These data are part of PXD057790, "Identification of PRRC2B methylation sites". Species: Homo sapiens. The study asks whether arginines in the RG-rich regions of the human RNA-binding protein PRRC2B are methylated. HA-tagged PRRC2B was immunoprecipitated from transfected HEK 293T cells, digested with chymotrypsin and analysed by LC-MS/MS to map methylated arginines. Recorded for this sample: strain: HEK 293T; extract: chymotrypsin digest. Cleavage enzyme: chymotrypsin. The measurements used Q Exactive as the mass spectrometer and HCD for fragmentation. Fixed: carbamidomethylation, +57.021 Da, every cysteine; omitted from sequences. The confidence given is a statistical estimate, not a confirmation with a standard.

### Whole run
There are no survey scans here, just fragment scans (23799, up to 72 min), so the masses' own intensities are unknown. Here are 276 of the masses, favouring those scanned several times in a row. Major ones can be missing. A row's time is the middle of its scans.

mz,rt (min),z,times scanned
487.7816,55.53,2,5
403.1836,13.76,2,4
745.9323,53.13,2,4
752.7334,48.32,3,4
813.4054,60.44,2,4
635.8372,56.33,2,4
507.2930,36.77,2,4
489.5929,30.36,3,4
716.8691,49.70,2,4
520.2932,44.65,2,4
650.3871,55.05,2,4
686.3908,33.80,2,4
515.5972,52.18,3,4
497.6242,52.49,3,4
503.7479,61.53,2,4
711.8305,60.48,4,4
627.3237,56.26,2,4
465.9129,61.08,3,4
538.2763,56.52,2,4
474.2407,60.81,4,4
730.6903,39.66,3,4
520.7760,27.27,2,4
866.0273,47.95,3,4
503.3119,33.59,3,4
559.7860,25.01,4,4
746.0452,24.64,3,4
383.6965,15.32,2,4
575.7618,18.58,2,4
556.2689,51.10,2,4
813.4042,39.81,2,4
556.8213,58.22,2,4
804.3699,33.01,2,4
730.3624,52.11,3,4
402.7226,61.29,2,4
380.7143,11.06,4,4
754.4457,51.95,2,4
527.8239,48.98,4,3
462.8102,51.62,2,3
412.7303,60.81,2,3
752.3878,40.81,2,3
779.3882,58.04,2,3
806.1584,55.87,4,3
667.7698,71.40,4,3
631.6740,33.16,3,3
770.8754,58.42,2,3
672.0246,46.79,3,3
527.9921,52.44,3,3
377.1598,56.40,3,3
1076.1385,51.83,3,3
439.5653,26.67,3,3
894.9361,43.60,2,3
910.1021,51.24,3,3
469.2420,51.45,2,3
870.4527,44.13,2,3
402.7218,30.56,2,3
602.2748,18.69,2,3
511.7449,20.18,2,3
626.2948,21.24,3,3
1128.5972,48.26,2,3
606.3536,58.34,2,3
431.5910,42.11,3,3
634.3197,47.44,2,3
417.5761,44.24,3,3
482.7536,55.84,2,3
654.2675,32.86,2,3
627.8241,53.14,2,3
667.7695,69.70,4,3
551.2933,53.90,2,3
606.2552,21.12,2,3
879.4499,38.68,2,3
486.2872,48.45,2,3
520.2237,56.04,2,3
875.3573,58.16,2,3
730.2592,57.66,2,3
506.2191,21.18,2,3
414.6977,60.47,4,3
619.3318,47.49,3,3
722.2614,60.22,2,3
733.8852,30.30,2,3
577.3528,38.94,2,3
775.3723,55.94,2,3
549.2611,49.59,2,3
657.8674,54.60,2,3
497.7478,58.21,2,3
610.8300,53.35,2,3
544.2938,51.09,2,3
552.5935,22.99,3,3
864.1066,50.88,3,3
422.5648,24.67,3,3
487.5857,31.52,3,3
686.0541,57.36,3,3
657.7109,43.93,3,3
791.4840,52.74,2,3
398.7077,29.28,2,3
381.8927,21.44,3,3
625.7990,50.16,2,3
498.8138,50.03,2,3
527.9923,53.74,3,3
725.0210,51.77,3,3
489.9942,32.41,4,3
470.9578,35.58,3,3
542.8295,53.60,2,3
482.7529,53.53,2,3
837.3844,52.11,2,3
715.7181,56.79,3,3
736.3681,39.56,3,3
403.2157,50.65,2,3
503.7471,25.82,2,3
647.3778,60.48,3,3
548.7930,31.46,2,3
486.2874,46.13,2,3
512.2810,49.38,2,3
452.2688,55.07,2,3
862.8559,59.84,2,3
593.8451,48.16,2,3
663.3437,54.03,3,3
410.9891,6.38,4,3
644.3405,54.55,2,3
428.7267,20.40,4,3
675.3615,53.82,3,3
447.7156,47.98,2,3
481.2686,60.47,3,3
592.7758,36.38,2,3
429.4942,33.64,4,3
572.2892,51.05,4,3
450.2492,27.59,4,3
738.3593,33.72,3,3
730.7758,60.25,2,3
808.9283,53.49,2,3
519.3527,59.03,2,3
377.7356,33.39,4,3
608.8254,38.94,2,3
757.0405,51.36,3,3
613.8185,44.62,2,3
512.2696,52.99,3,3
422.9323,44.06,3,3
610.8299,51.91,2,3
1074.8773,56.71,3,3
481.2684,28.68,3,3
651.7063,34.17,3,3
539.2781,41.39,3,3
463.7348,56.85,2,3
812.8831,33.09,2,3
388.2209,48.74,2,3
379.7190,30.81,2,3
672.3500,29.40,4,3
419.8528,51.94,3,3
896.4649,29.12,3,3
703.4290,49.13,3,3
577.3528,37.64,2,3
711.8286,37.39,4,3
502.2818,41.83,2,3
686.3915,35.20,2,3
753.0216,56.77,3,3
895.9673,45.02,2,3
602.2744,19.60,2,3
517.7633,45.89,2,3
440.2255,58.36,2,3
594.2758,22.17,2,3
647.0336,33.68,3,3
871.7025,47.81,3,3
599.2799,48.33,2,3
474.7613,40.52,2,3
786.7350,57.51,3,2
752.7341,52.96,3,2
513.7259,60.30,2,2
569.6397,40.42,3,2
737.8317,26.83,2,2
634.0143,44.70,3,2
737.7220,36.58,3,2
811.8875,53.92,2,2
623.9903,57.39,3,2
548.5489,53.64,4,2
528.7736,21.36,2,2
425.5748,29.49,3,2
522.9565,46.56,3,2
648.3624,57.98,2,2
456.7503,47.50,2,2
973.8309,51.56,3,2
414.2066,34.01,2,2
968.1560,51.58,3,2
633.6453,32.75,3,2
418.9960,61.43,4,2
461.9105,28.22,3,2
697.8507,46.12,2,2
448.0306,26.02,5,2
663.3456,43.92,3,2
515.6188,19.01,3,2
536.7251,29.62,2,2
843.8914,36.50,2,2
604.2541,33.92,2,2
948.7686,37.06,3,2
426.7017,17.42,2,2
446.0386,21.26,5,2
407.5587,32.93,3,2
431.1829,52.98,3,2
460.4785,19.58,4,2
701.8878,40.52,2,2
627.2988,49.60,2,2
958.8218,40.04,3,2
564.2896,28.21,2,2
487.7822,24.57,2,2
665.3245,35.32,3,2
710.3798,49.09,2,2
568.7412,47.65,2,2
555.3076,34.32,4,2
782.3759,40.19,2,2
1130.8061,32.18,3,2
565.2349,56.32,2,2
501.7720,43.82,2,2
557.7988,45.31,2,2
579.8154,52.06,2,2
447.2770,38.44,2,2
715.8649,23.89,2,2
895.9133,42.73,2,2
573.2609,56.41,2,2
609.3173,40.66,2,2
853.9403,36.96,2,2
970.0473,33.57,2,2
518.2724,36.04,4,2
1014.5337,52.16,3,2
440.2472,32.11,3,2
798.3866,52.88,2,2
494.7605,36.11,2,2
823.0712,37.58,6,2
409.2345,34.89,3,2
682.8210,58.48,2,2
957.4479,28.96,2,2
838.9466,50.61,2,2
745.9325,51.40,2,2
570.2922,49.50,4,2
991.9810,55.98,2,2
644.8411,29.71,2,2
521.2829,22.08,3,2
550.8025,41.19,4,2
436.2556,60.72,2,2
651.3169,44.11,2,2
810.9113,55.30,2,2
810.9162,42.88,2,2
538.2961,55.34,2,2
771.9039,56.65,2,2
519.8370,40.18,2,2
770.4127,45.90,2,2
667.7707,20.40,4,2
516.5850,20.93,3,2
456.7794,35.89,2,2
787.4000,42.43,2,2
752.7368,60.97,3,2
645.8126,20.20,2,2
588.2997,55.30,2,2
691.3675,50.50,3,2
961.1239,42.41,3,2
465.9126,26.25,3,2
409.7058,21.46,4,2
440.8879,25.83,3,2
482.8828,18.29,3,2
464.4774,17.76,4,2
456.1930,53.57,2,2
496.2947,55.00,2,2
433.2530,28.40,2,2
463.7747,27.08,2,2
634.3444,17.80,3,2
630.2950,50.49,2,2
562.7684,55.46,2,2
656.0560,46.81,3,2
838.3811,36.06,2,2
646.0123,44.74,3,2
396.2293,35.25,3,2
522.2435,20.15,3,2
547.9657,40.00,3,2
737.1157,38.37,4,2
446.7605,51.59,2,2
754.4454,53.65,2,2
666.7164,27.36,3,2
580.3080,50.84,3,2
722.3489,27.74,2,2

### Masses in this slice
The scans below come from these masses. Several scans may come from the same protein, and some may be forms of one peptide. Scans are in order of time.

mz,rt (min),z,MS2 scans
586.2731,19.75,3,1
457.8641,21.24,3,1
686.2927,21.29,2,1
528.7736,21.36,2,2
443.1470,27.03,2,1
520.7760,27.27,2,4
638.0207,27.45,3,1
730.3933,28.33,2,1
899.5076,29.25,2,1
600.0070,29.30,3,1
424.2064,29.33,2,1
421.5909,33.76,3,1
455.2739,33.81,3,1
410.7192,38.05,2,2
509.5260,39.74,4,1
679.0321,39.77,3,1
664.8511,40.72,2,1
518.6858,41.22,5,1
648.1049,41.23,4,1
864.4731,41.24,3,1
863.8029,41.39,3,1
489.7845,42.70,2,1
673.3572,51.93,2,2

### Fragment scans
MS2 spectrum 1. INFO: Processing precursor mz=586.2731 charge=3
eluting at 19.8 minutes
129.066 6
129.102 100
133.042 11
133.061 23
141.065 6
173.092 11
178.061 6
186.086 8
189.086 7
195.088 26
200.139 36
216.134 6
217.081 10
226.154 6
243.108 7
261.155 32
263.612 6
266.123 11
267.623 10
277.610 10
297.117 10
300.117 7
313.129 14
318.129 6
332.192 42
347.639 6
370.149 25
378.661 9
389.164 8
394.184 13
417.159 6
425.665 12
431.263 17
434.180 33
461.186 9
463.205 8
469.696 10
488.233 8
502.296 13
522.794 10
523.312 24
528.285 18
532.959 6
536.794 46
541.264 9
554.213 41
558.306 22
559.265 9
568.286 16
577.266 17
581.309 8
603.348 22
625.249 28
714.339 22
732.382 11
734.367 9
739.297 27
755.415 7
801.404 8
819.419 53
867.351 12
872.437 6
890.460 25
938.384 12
Proposed sequence: GHAGACANQASETAVAKN
Confidence: near certain, 99%
Matched peaks:
- 129.066: int AG
- 133.042: imm(C(cam))
- 133.061: y_1
- 173.092: int TA
- 186.086: int AN
- 189.086: int SE-28
- 195.088: b_2
- 200.139: int AK
- 216.134: y_4^2
- 217.081: int SE
- 243.108: int NQ
- 261.155: y_2
- 266.123: b_3
- 277.610: b_6^2
- 300.117: int SET-18
- 313.129: b_7^2
- 318.129: int SET
- 332.192: y_3
- 370.149: b_8^2
- 389.164: int ASET
- 394.184: b_5
- 425.665: b_9-17^2
- 431.263: y_4
- 434.180: b_9^2
- 461.186: b_10-17^2
- 469.696: b_10^2
- 502.296: y_5
- 554.213: b_6
- 603.348: y_6
- 625.249: b_7
- 732.382: y_7
- 739.297: b_8
- 801.404: y_8-18
- 819.419: y_8
- 867.351: b_9
- 872.437: y_9-18
- 890.460: y_9
- 938.384: b_10

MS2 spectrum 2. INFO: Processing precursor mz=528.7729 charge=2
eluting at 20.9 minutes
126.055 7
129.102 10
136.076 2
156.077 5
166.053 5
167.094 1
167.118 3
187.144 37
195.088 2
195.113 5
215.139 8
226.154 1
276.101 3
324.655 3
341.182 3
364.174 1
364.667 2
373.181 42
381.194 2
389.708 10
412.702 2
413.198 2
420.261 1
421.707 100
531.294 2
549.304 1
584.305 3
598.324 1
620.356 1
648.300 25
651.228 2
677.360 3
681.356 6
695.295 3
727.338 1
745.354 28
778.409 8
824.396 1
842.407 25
Proposed sequence: TIPPPKEQM[Oxidation]
Confidence: near certain, 99%
Matched peaks:
- 166.053: y_1
- 167.118: int PP-28
- 187.144: a_2
- 195.113: int PP
- 215.139: b_2
- 226.154: int PK
- 276.101: y_2-18
- 324.655: y_5^2
- 341.182: y_6-64^2
- 364.174: y_6-18^2
- 364.667: y_6-17^2
- 373.181: y_6^2
- 389.708: y_7-64^2
- 412.702: y_7-18^2
- 413.198: y_7-17^2
- 420.261: int PPPK
- 421.707: y_7^2
- 549.304: int PPPKE
- 584.305: y_5-64
- 648.300: y_5
- 677.360: int PPPKEQ
- 681.356: y_6-64
- 727.338: y_6-18
- 745.354: y_6
- 778.409: y_7-64
- 824.396: y_7-18
- 842.407: y_7

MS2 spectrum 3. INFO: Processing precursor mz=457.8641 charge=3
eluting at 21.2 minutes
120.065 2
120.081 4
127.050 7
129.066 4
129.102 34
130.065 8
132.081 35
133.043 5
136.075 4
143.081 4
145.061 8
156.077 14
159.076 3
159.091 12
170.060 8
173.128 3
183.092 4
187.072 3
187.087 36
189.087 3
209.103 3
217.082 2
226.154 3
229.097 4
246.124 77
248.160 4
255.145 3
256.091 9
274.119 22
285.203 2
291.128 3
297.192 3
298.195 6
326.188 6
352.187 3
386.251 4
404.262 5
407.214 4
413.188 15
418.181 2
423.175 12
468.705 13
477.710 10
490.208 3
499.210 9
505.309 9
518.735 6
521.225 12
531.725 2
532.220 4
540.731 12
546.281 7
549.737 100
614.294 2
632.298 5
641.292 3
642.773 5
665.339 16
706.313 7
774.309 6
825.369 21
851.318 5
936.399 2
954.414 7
Proposed sequence: SWGSECCTRKT
Confidence: near certain, 99%
Matched peaks:
- 120.065: y_1
- 127.050: int GS-18
- 133.043: imm(C(cam))
- 145.061: int GS
- 159.091: imm(W)
- 189.087: int SE-28
- 217.082: int SE
- 246.124: a_2
- 248.160: y_2
- 274.119: b_2
- 285.203: int RK
- 386.251: y_3-18
- 404.262: y_3
- 413.188: y_6^2
- 468.705: y_7-18^2
- 477.710: y_7^2
- 505.309: y_4
- 521.225: y_8^2
- 540.731: y_9-18^2
- 546.281: int CTRK
- 549.737: y_9^2
- 642.773: y_10^2
- 665.339: y_5
- 825.369: y_6
- 936.399: y_7-18
- 954.414: y_7

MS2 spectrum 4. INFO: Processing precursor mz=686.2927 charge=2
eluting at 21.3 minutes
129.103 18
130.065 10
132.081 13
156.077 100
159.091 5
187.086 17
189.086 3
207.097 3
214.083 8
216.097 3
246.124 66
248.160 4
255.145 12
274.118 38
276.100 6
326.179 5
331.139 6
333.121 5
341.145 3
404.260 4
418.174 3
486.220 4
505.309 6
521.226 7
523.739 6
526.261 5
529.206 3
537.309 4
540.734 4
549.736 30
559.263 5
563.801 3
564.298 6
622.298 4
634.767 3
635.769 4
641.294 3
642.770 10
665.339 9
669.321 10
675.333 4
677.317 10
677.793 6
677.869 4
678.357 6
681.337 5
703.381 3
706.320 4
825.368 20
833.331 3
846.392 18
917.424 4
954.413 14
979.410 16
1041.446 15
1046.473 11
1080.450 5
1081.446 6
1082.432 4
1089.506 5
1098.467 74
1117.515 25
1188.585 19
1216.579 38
The same neutral mass as scan 3, at another charge and at about the same time. Recurring here: scan 3's y_3, y_4, y_5, y_6, y_7, y_8^2, y_9^2 and y_10^2.
Proposed sequence: SWGSECCTRKT
Confidence: near certain, 99%
Matched peaks:
- 159.091: imm(W)
- 246.124: a_2
- 248.160: y_2
- 274.118: b_2
- 331.139: b_3
- 404.260: y_3
- 418.174: b_4
- 505.309: y_4
- 521.226: y_8^2
- 529.206: b_5-18
- 540.734: y_9-18^2
- 549.736: y_9^2
- 642.770: y_10^2
- 665.339: y_5
- 825.368: y_6
- 954.413: y_7
- 1041.446: y_8
- 1080.450: y_9-18
- 1081.446: y_9-17
- 1098.467: y_9

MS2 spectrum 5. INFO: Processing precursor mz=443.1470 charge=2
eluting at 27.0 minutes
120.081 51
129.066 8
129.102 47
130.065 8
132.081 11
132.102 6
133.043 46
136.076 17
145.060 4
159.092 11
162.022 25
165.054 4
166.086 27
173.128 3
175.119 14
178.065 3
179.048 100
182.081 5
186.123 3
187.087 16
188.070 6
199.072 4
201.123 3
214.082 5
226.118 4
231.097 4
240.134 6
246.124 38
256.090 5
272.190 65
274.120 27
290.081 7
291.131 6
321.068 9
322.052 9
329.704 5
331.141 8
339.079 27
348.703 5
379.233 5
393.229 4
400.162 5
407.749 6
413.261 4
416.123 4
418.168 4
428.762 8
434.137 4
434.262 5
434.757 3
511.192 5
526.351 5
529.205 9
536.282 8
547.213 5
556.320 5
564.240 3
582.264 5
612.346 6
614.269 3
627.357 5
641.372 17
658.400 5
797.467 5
Compared with scan 3, this peptide measures about 486.29 Da lighter. Recurring here: scan 3's b_2. Shifted by that mass: scan 3's y_5 to 179.048 (y_1 here), y_6 to 339.079 (y_2 here).
Proposed sequence: SWGSECC
Confidence: near certain, 99%
Matched peaks:
- 133.043: imm(C(cam))
- 159.092: imm(W)
- 179.048: y_1
- 246.124: a_2
- 274.120: b_2
- 321.068: y_2-18
- 331.141: b_3
- 339.079: y_2
- 400.162: b_4-18
- 418.168: b_4
- 434.137: prec-18^2
- 529.205: b_5-18
- 547.213: b_5

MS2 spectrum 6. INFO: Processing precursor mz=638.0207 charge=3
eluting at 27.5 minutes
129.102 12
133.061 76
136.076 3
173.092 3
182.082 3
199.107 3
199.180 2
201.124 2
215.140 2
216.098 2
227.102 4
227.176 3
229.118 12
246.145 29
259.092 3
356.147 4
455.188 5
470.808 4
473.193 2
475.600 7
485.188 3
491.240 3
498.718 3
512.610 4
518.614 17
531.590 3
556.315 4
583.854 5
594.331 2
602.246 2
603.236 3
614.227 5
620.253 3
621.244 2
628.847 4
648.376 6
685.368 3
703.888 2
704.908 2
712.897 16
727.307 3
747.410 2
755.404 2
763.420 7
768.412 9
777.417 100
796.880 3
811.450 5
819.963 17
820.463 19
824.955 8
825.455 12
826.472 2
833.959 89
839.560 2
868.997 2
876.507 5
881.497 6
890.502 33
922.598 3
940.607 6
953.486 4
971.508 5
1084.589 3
Proposed sequence: GRKKGAKLTPEEEEILN
Confidence: near certain, 99%
Matched peaks:
- 133.061: y_1
- 199.107: int TP
- 199.180: int IL-28
- 215.140: int LT
- 227.102: int PE
- 227.176: int IL
- 229.118: y_2-17
- 246.145: y_2
- 259.092: int EE
- 356.147: int PEE
- 470.808: b_9^2
- 485.188: int PEEE
- 583.854: b_11^2
- 614.227: int PEEEE
- 648.376: b_12^2
- 703.888: b_13-18^2
- 712.897: b_13^2
- 768.412: b_14-18^2
- 777.417: b_14^2
- 824.955: b_15-18^2
- 825.455: b_15-17^2
- 833.959: b_15^2
- 839.560: b_8
- 881.497: b_16-18^2
- 890.502: b_16^2
- 922.598: b_9-18
- 940.607: b_9

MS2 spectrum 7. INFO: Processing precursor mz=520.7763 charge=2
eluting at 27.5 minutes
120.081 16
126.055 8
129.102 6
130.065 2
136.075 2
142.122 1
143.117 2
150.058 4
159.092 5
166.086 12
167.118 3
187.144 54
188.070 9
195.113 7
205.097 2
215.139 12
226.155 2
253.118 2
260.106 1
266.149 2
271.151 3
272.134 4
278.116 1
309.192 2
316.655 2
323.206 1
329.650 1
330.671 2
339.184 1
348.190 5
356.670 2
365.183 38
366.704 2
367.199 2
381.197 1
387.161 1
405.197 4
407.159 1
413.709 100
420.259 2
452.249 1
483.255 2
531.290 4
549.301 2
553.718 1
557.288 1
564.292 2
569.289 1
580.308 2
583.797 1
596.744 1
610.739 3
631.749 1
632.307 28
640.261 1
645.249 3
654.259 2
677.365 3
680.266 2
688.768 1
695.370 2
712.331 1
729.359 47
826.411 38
Against scan 2, this peptide measures about 15.99 Da lighter. Shared peaks include that scan's b_2. Moved by the same mass, divided by the ion's charge: that scan's y_1 to 150.058, y_5 to 632.307, y_5^2 to 316.655, y_6 to 729.359, y_6^2 to 365.183.
Proposed sequence: TIPPPKEQM
Confidence: near certain, 99%
Matched peaks:
- 150.058: y_1
- 167.118: int PP-28
- 187.144: a_2
- 195.113: int PP
- 215.139: b_2
- 226.155: int PK
- 260.106: y_2-18
- 278.116: y_2
- 316.655: y_5^2
- 323.206: int PPK
- 356.670: y_6-17^2
- 365.183: y_6^2
- 405.197: y_7-17^2
- 407.159: y_3
- 413.709: y_7^2
- 420.259: int PPPK
- 452.249: int PPKE
- 483.255: int PKEQ
- 549.301: int PPPKE
- 580.308: int PPKEQ
- 632.307: y_5
- 677.365: int PPPKEQ
- 712.331: y_6-17
- 729.359: y_6
- 826.411: y_7

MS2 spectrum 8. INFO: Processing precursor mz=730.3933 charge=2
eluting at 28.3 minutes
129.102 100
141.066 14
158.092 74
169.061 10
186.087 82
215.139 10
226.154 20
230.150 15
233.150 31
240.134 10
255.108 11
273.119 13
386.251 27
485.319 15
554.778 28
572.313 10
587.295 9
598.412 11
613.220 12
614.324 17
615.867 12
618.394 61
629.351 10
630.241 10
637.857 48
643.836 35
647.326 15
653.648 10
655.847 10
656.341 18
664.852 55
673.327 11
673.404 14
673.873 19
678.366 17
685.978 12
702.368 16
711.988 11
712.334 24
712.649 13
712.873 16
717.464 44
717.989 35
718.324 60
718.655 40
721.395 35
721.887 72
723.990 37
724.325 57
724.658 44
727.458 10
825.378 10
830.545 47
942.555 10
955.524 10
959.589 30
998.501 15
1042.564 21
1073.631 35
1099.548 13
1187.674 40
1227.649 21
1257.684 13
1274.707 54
Proposed sequence: NASNNELVRTKTL
Confidence: near certain, 99%
Matched peaks:
- 158.092: a_2
- 169.061: b_2-17
- 186.087: b_2
- 215.139: y_2-18
- 230.150: int TK
- 233.150: y_2
- 255.108: b_3-18
- 273.119: b_3
- 386.251: int RTK
- 485.319: int VRTK
- 613.220: b_6-17
- 614.324: b_11^2
- 618.394: y_5
- 637.857: y_11^2
- 655.847: b_12-18^2
- 656.341: b_12-17^2
- 664.852: b_12^2
- 717.464: y_6
- 721.395: prec-18^2
- 721.887: prec-17^2
- 825.378: b_8-17
- 830.545: y_7
- 942.555: y_8-17
- 959.589: y_8
- 998.501: b_9
- 1073.631: y_9
- 1099.548: b_10
- 1187.674: y_10
- 1227.649: b_11
- 1257.684: y_11-17
- 1274.707: y_11

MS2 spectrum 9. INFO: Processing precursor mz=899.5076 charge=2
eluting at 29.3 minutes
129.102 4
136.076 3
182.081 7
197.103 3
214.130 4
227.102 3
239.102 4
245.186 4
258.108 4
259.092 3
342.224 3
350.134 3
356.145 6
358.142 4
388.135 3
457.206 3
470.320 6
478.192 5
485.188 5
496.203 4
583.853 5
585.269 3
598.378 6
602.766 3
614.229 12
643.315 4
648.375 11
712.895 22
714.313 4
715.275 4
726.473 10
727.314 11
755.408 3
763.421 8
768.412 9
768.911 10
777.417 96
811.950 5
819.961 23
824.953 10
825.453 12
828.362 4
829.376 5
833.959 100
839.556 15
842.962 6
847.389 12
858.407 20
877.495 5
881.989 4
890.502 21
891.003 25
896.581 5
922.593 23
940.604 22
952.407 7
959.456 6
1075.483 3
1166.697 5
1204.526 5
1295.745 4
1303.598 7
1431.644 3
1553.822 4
Against scan 6, the neutral mass is about 114.04 Da lighter. Shared peaks include scan 6's b_8, b_9, b_11^2, b_12^2, b_13^2, b_14^2 and b_15^2.
Proposed sequence: GRKKGAKLTPEEEEIL
Confidence: near certain, 99%
Matched peaks:
- 197.103: b_2-17
- 214.130: b_2
- 227.102: int PE
- 245.186: y_2
- 259.092: int EE
- 342.224: b_3
- 356.145: int PEE
- 388.135: int EEE
- 470.320: b_4
- 485.188: int PEEE
- 583.853: b_11^2
- 598.378: b_6
- 614.229: int PEEEE
- 648.375: b_12^2
- 712.895: b_13^2
- 726.473: b_7
- 727.314: int PEEEEI
- 768.412: b_14-18^2
- 768.911: b_14-17^2
- 777.417: b_14^2
- 824.953: b_15-18^2
- 825.453: b_15-17^2
- 833.959: b_15^2
- 839.556: b_8
- 858.407: y_7
- 890.502: prec-18^2
- 891.003: prec-18^2+i
- 922.593: b_9-18
- 940.604: b_9
- 959.456: y_8
- 1166.697: b_11
- 1295.745: b_12
- 1553.822: b_14

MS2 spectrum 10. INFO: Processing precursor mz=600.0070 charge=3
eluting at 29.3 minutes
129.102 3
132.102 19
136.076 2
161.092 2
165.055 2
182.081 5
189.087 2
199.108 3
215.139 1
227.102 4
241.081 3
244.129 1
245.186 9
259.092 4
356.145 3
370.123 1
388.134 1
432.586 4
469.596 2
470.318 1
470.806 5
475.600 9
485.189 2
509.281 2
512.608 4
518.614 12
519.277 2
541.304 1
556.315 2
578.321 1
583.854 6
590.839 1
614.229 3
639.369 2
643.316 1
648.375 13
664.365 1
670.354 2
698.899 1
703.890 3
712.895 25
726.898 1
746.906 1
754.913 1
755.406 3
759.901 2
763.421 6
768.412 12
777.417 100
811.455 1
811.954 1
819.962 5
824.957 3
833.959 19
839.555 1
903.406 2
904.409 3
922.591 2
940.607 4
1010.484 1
Same neutral mass as scan 9, in a different charge state and at about the same time. Recurring here: scan 9's b_8, b_9, b_11^2, b_12^2, b_13^2, b_14^2, b_15^2 and y_2.
Proposed sequence: GRKKGAKLTPEEEEIL
Confidence: near certain, 99%
Matched peaks:
- 132.102: y_1
- 199.108: int TP
- 215.139: int LT
- 227.102: int PE
- 241.081: int EE-18
- 245.186: y_2
- 259.092: int EE
- 356.145: int PEE
- 370.123: int EEE-18
- 388.134: int EEE
- 470.318: b_4
- 470.806: b_9^2
- 485.189: int PEEE
- 583.854: b_11^2
- 614.229: int PEEEE
- 639.369: b_12-18^2
- 648.375: b_12^2
- 703.890: b_13-18^2
- 712.895: b_13^2
- 768.412: b_14-18^2
- 777.417: b_14^2
- 824.957: b_15-18^2
- 833.959: b_15^2
- 839.555: b_8
- 922.591: b_9-18
- 940.607: b_9

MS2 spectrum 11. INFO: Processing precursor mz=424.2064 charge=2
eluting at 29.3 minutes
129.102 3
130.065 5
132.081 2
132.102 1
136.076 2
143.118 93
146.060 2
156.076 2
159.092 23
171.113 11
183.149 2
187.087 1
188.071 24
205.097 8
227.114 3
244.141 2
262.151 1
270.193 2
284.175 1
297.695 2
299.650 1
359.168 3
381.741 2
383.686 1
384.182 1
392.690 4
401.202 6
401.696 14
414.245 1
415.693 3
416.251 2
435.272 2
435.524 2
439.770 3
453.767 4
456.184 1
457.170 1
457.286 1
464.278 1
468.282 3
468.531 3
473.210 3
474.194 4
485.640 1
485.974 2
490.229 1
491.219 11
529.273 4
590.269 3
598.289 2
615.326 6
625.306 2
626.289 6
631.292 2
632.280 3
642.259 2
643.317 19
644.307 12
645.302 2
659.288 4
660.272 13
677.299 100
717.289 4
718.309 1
Proposed sequence: GISRDNW
Confidence: very likely, 90%
Matched peaks:
- 143.118: a_2
- 159.092: imm(W)
- 171.113: b_2
- 187.087: y_1-18
- 205.097: y_1
- 244.141: int SR
- 359.168: int SRD
- 414.245: b_4
- 415.693: prec-17^2
- 473.210: int SRDN
- 529.273: b_5
- 590.269: y_4
- 625.306: b_6-18
- 626.289: b_6-17
- 643.317: b_6
- 659.288: y_5-18
- 660.272: y_5-17
- 677.299: y_5

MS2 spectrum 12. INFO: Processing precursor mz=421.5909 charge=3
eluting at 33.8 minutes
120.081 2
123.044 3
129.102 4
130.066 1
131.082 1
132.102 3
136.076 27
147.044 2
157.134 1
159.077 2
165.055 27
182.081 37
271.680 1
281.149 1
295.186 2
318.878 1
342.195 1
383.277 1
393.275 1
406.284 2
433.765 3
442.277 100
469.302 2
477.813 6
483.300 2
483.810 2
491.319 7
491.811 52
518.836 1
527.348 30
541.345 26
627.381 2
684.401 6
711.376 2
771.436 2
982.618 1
Proposed sequence: RKTRIIDVVY
Confidence: very likely, 90%
Matched peaks:
- 136.076: imm(Y)
- 182.081: y_1
- 271.680: b_4^2
- 281.149: y_2
- 383.277: int RII
- 433.765: b_7-17^2
- 442.277: b_7^2
- 483.300: b_8-17^2
- 491.811: b_8^2
- 541.345: b_9^2
- 982.618: b_8

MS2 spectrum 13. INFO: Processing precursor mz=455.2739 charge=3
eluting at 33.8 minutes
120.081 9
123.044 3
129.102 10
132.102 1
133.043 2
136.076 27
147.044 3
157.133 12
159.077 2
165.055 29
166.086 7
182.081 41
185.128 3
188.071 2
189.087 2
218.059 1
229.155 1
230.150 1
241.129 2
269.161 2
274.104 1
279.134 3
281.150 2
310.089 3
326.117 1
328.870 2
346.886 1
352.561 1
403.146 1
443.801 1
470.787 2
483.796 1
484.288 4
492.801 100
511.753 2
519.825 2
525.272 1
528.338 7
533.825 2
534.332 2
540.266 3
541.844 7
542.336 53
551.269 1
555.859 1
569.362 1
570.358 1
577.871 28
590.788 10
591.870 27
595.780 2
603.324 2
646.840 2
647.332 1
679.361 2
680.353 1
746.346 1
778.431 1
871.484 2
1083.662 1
Relative to scan 12, the neutral mass is about 101.05 Da heavier. Shared peaks include scan 12's y_1 and y_2. Moved by the same mass, divided by the ion's charge: that scan's b_7^2 to 492.801 (b_8^2 here), b_8 to 1083.662 (b_9 here), b_8^2 to 542.336 (b_9^2 here), b_9^2 to 591.870 (b_10^2 here).
Proposed sequence: TRKTRIIDVVY
Confidence: very likely, 90%
Matched peaks:
- 136.076: imm(Y)
- 182.081: y_1
- 230.150: int KT
- 241.129: b_2-17
- 281.150: y_2
- 483.796: b_8-18^2
- 484.288: b_8-17^2
- 492.801: b_8^2
- 533.825: b_9-17^2
- 542.336: b_9^2
- 591.870: b_10^2
- 1083.662: b_9

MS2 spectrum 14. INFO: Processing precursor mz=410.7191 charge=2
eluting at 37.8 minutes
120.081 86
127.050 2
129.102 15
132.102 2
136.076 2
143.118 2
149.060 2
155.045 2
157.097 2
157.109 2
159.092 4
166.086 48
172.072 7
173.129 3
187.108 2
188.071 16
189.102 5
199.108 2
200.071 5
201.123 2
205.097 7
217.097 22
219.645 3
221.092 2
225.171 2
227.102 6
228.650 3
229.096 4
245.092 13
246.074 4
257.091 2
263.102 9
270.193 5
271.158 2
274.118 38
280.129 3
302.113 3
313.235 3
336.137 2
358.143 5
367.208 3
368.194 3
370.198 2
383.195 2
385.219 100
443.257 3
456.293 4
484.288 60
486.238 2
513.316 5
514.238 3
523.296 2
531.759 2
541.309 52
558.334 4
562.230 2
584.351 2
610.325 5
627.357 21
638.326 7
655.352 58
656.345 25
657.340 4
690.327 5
Proposed sequence: RLDVGNF
Confidence: very likely, 90%
Matched peaks:
- 120.081: imm(F)
- 129.102: int VG-28
- 157.097: int VG
- 166.086: y_1
- 172.072: int GN
- 263.102: y_2-17
- 270.193: b_2
- 271.158: b_5^2
- 280.129: y_2
- 367.208: b_3-18
- 368.194: b_3-17
- 385.219: b_3
- 456.293: a_4
- 484.288: b_4
- 513.316: a_5
- 523.296: b_5-18
- 541.309: b_5
- 627.357: a_6
- 638.326: b_6-17
- 655.352: b_6

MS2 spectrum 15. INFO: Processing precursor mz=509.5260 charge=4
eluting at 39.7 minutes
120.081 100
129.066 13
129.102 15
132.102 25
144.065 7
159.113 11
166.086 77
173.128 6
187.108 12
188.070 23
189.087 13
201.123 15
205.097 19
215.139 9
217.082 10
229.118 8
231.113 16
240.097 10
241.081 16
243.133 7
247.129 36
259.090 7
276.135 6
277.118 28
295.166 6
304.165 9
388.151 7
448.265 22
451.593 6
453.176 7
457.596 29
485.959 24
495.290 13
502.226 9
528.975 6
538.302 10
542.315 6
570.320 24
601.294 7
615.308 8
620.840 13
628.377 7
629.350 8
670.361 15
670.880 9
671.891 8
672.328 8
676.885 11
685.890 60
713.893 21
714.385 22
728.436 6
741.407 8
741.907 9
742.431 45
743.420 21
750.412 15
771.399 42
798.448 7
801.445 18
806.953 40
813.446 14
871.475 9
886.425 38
Proposed sequence: DERKKNAKISSLLEEQF
Confidence: near certain, 99%
Matched peaks:
- 120.081: imm(F)
- 166.086: y_1
- 173.128: int IS-28
- 201.123: int IS
- 215.139: int LE-28
- 217.082: a_2
- 241.081: int EE-18
- 243.133: int LE
- 259.090: int EE
- 276.135: y_2-18
- 277.118: y_2-17
- 457.596: b_12^3
- 495.290: b_13^3
- 538.302: b_14^3
- 542.315: b_9^2
- 620.840: b_11-17^2
- 629.350: b_11^2
- 676.885: b_12-18^2
- 685.890: b_12^2
- 742.431: b_13^2
- 798.448: b_14-17^2
- 806.953: b_14^2
- 871.475: b_15^2

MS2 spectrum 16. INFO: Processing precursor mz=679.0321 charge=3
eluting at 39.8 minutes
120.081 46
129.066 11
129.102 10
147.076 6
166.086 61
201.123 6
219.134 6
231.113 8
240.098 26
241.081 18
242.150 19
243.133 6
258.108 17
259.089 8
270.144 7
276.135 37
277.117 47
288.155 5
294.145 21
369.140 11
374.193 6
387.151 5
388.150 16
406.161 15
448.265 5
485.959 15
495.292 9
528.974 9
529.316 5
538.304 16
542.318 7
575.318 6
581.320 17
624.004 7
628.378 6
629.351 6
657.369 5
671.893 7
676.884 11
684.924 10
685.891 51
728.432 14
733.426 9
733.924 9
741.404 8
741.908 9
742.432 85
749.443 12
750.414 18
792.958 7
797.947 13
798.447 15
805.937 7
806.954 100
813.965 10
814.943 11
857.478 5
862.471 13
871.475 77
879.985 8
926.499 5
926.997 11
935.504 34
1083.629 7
Same neutral mass as scan 15, in a different charge state and at about the same time. Recurring here: scan 15's b_9^2, b_11^2, b_12^2, b_13^2, b_14^2, b_15^2 and y_1.
Proposed sequence: DERKKNAKISSLLEEQF
Confidence: near certain, 99%
Matched peaks:
- 120.081: imm(F)
- 166.086: y_1
- 201.123: int IS
- 240.098: int EQ-18
- 243.133: int LE
- 258.108: int EQ
- 270.144: int ISS-18
- 276.135: y_2-18
- 277.117: y_2-17
- 288.155: int ISS
- 294.145: y_2
- 369.140: int EEQ-18
- 387.151: int EEQ
- 406.161: y_3-17
- 542.318: b_9^2
- 629.351: b_11^2
- 657.369: b_5
- 676.884: b_12-18^2
- 685.891: b_12^2
- 733.426: b_13-18^2
- 733.924: b_13-17^2
- 742.432: b_13^2
- 797.947: b_14-18^2
- 798.447: b_14-17^2
- 806.954: b_14^2
- 862.471: b_15-18^2
- 871.475: b_15^2
- 926.499: b_16-18^2
- 926.997: b_16-17^2
- 935.504: b_16^2
- 1083.629: b_9

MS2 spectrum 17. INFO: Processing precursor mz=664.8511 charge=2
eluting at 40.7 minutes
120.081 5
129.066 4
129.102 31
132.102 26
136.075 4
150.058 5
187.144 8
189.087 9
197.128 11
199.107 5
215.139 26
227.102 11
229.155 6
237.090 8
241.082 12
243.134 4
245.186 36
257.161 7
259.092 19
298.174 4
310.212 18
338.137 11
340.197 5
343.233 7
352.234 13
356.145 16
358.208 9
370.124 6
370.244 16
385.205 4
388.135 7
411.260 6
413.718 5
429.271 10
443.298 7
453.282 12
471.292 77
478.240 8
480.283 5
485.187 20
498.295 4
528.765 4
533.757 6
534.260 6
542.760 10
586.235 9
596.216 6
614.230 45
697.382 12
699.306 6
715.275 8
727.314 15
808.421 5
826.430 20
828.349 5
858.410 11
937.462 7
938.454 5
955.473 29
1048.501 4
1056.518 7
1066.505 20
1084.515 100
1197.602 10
Compared with scan 10, the neutral mass is about 469.31 Da lighter. The peaks in common include that scan's y_1 and y_2. Moved by the same mass, divided by the ion's charge: scan 10's b_8 to 370.244 (b_4 here), b_9 to 471.292 (b_5 here), b_12^2 to 413.718 (b_8^2 here), b_13^2 to 478.240 (b_9^2 here), b_14^2 to 542.760 (b_10^2 here).
Proposed sequence: GAKLTPEEEEIL
Confidence: near certain, 99%
Matched peaks:
- 129.066: b_2
- 132.102: y_1
- 187.144: int LT-28
- 197.128: int LT-18
- 199.107: int TP
- 215.139: int LT
- 227.102: int PE
- 241.082: int EE-18
- 243.134: int EI
- 245.186: y_2
- 257.161: b_3
- 259.092: int EE
- 338.137: int PEE-18
- 343.233: int KLT
- 352.234: b_4-18
- 356.145: int PEE
- 370.124: int EEE-18
- 370.244: b_4
- 388.135: int EEE
- 413.718: b_8^2
- 443.298: a_5
- 453.282: b_5-18
- 471.292: b_5
- 478.240: b_9^2
- 485.187: int PEEE
- 533.757: b_10-18^2
- 534.260: b_10-18^2+i
- 542.760: b_10^2
- 614.230: int PEEEE
- 697.382: b_7
- 727.314: int PEEEEI
- 808.421: b_8-18
- 826.430: b_8
- 858.410: y_7
- 937.462: b_9-18
- 938.454: b_9-17
- 955.473: b_9
- 1056.518: a_10
- 1066.505: b_10-18
- 1084.515: b_10
- 1197.602: b_11

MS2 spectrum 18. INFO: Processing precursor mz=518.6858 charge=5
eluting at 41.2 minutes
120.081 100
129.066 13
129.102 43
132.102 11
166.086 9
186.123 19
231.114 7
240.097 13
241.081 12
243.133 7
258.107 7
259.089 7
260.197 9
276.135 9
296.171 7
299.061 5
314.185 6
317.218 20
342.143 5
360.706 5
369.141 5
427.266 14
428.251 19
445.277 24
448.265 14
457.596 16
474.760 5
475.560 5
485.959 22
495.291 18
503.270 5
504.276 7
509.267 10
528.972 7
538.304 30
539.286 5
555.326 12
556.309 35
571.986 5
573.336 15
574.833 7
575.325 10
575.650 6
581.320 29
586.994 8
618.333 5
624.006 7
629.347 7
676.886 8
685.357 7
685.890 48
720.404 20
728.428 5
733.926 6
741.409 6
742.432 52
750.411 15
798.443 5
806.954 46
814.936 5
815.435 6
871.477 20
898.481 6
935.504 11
Against scan 15, this peptide measures about 554.32 Da heavier. The peaks in common include that scan's b_11^2, b_12^2, b_12^3, b_13^2, b_13^3, b_14^2, b_14^3 and b_15^2. Moved by the same mass: that scan's y_1 to 720.404 (y_6 here).
Proposed sequence: DERKKNAKISSLLEEQFQQGKL
Confidence: near certain, 99%
Matched peaks:
- 120.081: imm(F)
- 132.102: y_1
- 186.123: int GK
- 240.097: int EQ-18
- 243.133: int LE
- 258.107: int EQ
- 260.197: y_2
- 276.135: int QF
- 314.185: int KNA
- 317.218: y_3
- 360.706: y_6^2
- 427.266: y_4-18
- 428.251: y_4-17
- 445.277: y_4
- 457.596: b_12^3
- 495.291: b_13^3
- 538.304: b_14^3
- 556.309: y_5-17
- 573.336: y_5
- 581.320: b_15^3
- 624.006: b_16^3
- 629.347: b_11^2
- 676.886: b_12-18^2
- 685.890: b_12^2
- 720.404: y_6
- 733.926: b_13-17^2
- 742.432: b_13^2
- 798.443: b_14-17^2
- 806.954: b_14^2
- 871.477: b_15^2
- 935.504: b_16^2

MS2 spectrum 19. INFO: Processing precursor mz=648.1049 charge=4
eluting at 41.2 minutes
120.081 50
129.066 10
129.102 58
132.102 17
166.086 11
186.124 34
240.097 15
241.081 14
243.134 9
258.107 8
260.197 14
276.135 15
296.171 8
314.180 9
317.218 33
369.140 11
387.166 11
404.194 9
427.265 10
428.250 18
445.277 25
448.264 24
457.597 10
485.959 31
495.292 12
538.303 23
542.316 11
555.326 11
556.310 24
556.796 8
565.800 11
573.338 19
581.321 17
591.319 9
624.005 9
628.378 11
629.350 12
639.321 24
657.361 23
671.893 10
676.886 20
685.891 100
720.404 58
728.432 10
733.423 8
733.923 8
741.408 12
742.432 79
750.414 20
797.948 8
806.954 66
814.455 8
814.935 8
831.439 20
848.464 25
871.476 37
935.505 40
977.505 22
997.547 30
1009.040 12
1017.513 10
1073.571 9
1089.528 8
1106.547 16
Same neutral mass as scan 18, in a different charge state and at about the same time. Recurring here: scan 18's b_16^2, b_16^3, y_1, y_2, y_3, y_4, y_5 and y_6.
Proposed sequence: DERKKNAKISSLLEEQFQQGKL
Confidence: near certain, 99%
Matched peaks:
- 120.081: imm(F)
- 132.102: y_1
- 186.124: int GK
- 240.097: int EQ-18
- 243.134: int LE
- 258.107: int EQ
- 260.197: y_2
- 276.135: int QF
- 314.180: int KNA
- 317.218: y_3
- 404.194: int QFQ
- 427.265: y_4-18
- 428.250: y_4-17
- 445.277: y_4
- 457.597: b_12^3
- 495.292: b_13^3
- 538.303: b_14^3
- 542.316: b_9^2
- 556.310: y_5-17
- 573.338: y_5
- 581.321: b_15^3
- 624.005: b_16^3
- 629.350: b_11^2
- 657.361: b_5
- 676.886: b_12-18^2
- 685.891: b_12^2
- 720.404: y_6
- 733.423: b_13-18^2
- 733.923: b_13-17^2
- 742.432: b_13^2
- 797.948: b_14-18^2
- 806.954: b_14^2
- 831.439: y_7-17
- 848.464: y_7
- 871.476: b_15^2
- 935.505: b_16^2
- 977.505: y_8
- 1009.040: b_17^2
- 1089.528: y_9-17
- 1106.547: y_9

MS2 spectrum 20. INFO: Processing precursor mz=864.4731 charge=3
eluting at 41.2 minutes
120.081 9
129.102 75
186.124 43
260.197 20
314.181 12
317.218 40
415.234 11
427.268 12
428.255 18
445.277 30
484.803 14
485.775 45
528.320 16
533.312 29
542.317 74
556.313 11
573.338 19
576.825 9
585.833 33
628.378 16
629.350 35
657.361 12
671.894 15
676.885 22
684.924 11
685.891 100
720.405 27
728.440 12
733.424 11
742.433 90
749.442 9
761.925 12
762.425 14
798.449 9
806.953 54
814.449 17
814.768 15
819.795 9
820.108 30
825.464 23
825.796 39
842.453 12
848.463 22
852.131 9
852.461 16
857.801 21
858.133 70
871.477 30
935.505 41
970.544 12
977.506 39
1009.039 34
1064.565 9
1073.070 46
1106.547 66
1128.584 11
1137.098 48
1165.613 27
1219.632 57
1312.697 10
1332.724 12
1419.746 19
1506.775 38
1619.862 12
Proposed sequence: DERKKNAKISSLLEEQFQQGKL picked at isotope +2
Confidence: near certain, 99%
Matched peaks:
- 120.081: imm(F)
- 186.124: int GK
- 260.197: y_2
- 314.181: int KNA
- 317.218: y_3
- 427.268: y_4-18
- 445.277: y_4
- 485.775: b_8^2
- 533.312: b_9-18^2
- 542.317: b_9^2
- 556.313: y_5-17
- 573.338: y_5
- 576.825: b_10-18^2
- 585.833: b_10^2
- 629.350: b_11^2
- 676.885: b_12-18^2
- 685.891: b_12^2
- 720.405: y_6
- 733.424: b_13-18^2
- 742.433: b_13^2
- 806.953: b_14^2
- 814.449: a_7
- 825.464: y_21^3
- 825.796: y_21^3+i
- 842.453: b_7
- 848.463: y_7
- 857.801: prec-18^3
- 858.133: prec-17^3
- 871.477: b_15^2
- 935.505: b_16^2
- 970.544: b_8
- 977.506: y_8
- 1009.039: b_17^2
- 1064.565: b_18-17^2
- 1073.070: b_18^2
- 1106.547: y_9
- 1128.584: b_19-17^2
- 1137.098: b_19^2
- 1165.613: b_20^2
- 1219.632: y_10
- 1332.724: y_11
- 1419.746: y_12
- 1506.775: y_13
- 1619.862: y_14

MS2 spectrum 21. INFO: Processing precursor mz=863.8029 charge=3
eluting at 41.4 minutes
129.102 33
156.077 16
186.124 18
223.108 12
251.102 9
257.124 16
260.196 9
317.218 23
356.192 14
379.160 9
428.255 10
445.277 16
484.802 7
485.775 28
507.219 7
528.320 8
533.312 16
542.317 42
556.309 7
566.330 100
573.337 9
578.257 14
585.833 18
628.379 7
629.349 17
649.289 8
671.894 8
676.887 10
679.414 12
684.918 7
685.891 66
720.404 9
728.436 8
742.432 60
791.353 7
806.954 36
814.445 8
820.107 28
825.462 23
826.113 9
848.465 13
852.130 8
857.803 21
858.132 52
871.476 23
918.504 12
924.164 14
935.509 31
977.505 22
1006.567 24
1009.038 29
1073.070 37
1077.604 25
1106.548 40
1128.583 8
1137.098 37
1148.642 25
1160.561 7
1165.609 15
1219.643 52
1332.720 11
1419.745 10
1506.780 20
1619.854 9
The same neutral mass as scan 19, at another charge and at about the same time. Shared peaks include scan 19's y_2, y_3, y_4, y_5, y_6, y_7, y_8 and y_9.
Proposed sequence: DERKKNAKISSLLEEQFQQGKL
Confidence: near certain, 99%
Matched peaks:
- 186.124: int GK
- 257.124: int QQ
- 260.196: y_2
- 317.218: y_3
- 428.255: y_4-17
- 445.277: y_4
- 485.775: b_8^2
- 533.312: b_9-18^2
- 542.317: b_9^2
- 556.309: y_5-17
- 573.337: y_5
- 585.833: b_10^2
- 629.349: b_11^2
- 676.887: b_12-18^2
- 685.891: b_12^2
- 720.404: y_6
- 742.432: b_13^2
- 806.954: b_14^2
- 825.462: y_21^3
- 848.465: y_7
- 857.803: prec-18^3
- 858.132: prec-17^3
- 871.476: b_15^2
- 935.509: b_16^2
- 977.505: y_8
- 1009.038: b_17^2
- 1073.070: b_18^2
- 1106.548: y_9
- 1128.583: b_19-17^2
- 1137.098: b_19^2
- 1165.609: b_20^2
- 1332.720: y_11
- 1419.745: y_12
- 1506.780: y_13
- 1619.854: y_14

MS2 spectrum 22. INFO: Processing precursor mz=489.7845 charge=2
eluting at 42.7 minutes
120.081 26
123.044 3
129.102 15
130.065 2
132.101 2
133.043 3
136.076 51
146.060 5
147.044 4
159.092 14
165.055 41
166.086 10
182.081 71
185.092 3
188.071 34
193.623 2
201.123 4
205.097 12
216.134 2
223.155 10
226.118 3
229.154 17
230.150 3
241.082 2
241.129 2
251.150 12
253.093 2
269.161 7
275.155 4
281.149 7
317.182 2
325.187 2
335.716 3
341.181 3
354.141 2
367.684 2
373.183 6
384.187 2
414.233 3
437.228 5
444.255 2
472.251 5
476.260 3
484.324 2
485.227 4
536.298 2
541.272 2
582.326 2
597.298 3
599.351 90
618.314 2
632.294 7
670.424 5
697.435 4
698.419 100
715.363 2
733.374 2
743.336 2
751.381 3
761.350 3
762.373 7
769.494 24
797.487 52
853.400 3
Relative to scan 12, this peptide measures about 284.20 Da lighter. Recurring here: scan 12's y_1 and y_2. Moved by the same mass: scan 12's b_8 to 698.419 (b_6 here).
Proposed sequence: TRIIDVVY
Confidence: near certain, 99%
Matched peaks:
- 136.076: imm(Y)
- 182.081: y_1
- 241.129: b_2-17
- 281.149: y_2
- 484.324: b_4
- 582.326: b_5-17
- 599.351: b_5
- 670.424: a_6
- 698.419: b_6
- 769.494: a_7
- 797.487: b_7

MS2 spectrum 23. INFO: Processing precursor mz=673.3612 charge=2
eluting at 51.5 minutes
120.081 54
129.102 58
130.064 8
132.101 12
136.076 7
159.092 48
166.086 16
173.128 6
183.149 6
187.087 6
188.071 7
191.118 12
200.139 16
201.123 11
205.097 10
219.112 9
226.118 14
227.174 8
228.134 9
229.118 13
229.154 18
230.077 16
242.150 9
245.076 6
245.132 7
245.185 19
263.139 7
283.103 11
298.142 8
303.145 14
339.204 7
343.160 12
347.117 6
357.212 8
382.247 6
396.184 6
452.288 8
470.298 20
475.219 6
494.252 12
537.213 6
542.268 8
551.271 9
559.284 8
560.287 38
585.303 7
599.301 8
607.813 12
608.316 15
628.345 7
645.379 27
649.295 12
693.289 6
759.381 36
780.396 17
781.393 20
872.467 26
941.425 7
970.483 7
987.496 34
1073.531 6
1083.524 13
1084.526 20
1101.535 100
Proposed sequence: KIGNTGGMLDNIL
Confidence: near certain, 99%
Matched peaks:
- 132.101: y_1
- 227.174: y_2-18
- 245.185: y_2
- 343.160: int LDN
- 494.252: b_10^2
- 542.268: b_11-18^2
- 551.271: b_11^2
- 599.301: b_12-17^2
- 607.813: b_12^2
- 608.316: b_12^2+i
- 628.345: b_7
- 759.381: b_8
- 872.467: b_9
- 987.496: b_10
- 1083.524: b_11-18
- 1101.535: b_11

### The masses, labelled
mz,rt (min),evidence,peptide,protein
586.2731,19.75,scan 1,GHAGACANQASETAVAKN,ACLY
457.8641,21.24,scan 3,SWGSECCTRKT,RPS8
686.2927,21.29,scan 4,SWGSECCTRKT,RPS8
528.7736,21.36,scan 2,TIPPPKEQM[Oxidation],-
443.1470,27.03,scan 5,SWGSECC,RPS8
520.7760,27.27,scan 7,TIPPPKEQM,-
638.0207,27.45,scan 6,GRKKGAKLTPEEEEILN,RPS8
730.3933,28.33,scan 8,NASNNELVRTKTL,RPS8
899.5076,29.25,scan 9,GRKKGAKLTPEEEEIL,RPS8
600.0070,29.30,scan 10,GRKKGAKLTPEEEEIL,RPS8
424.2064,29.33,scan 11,GISRDNW,RPS8
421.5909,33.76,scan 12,RKTRIIDVVY,RPS8
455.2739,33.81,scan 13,TRKTRIIDVVY,RPS8
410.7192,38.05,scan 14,RLDVGNF,RPS8
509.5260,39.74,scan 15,DERKKNAKISSLLEEQF,RPS8
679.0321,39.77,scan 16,DERKKNAKISSLLEEQF,RPS8
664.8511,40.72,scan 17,GAKLTPEEEEIL,RPS8
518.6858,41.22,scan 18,DERKKNAKISSLLEEQFQQGKL,RPS8
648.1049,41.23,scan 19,DERKKNAKISSLLEEQFQQGKL,RPS8
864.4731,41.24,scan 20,DERKKNAKISSLLEEQFQQGKL picked at isotope +2,RPS8
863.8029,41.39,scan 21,DERKKNAKISSLLEEQFQQGKL,RPS8
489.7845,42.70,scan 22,TRIIDVVY,RPS8
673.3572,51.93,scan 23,KIGNTGGMLDNIL,ACLY

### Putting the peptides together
- Scans 1 and 23: 2 peptides of ATP-citrate synthase (ACLY, P53396). These scans cover residues 635-647 and 759-776 of its 1101 residues.
- Scans 3, 4, 5, 6, 8, 9, 10, 11, 12, 13, 14, 15, 16, 17, 18, 19, 20, 21 and 22: 13 peptides of Small ribosomal subunit protein eS8 (RPS8, P62241). These scans cover residues 2-8, 59-96, 122-138 and 150-171 of its 208 residues.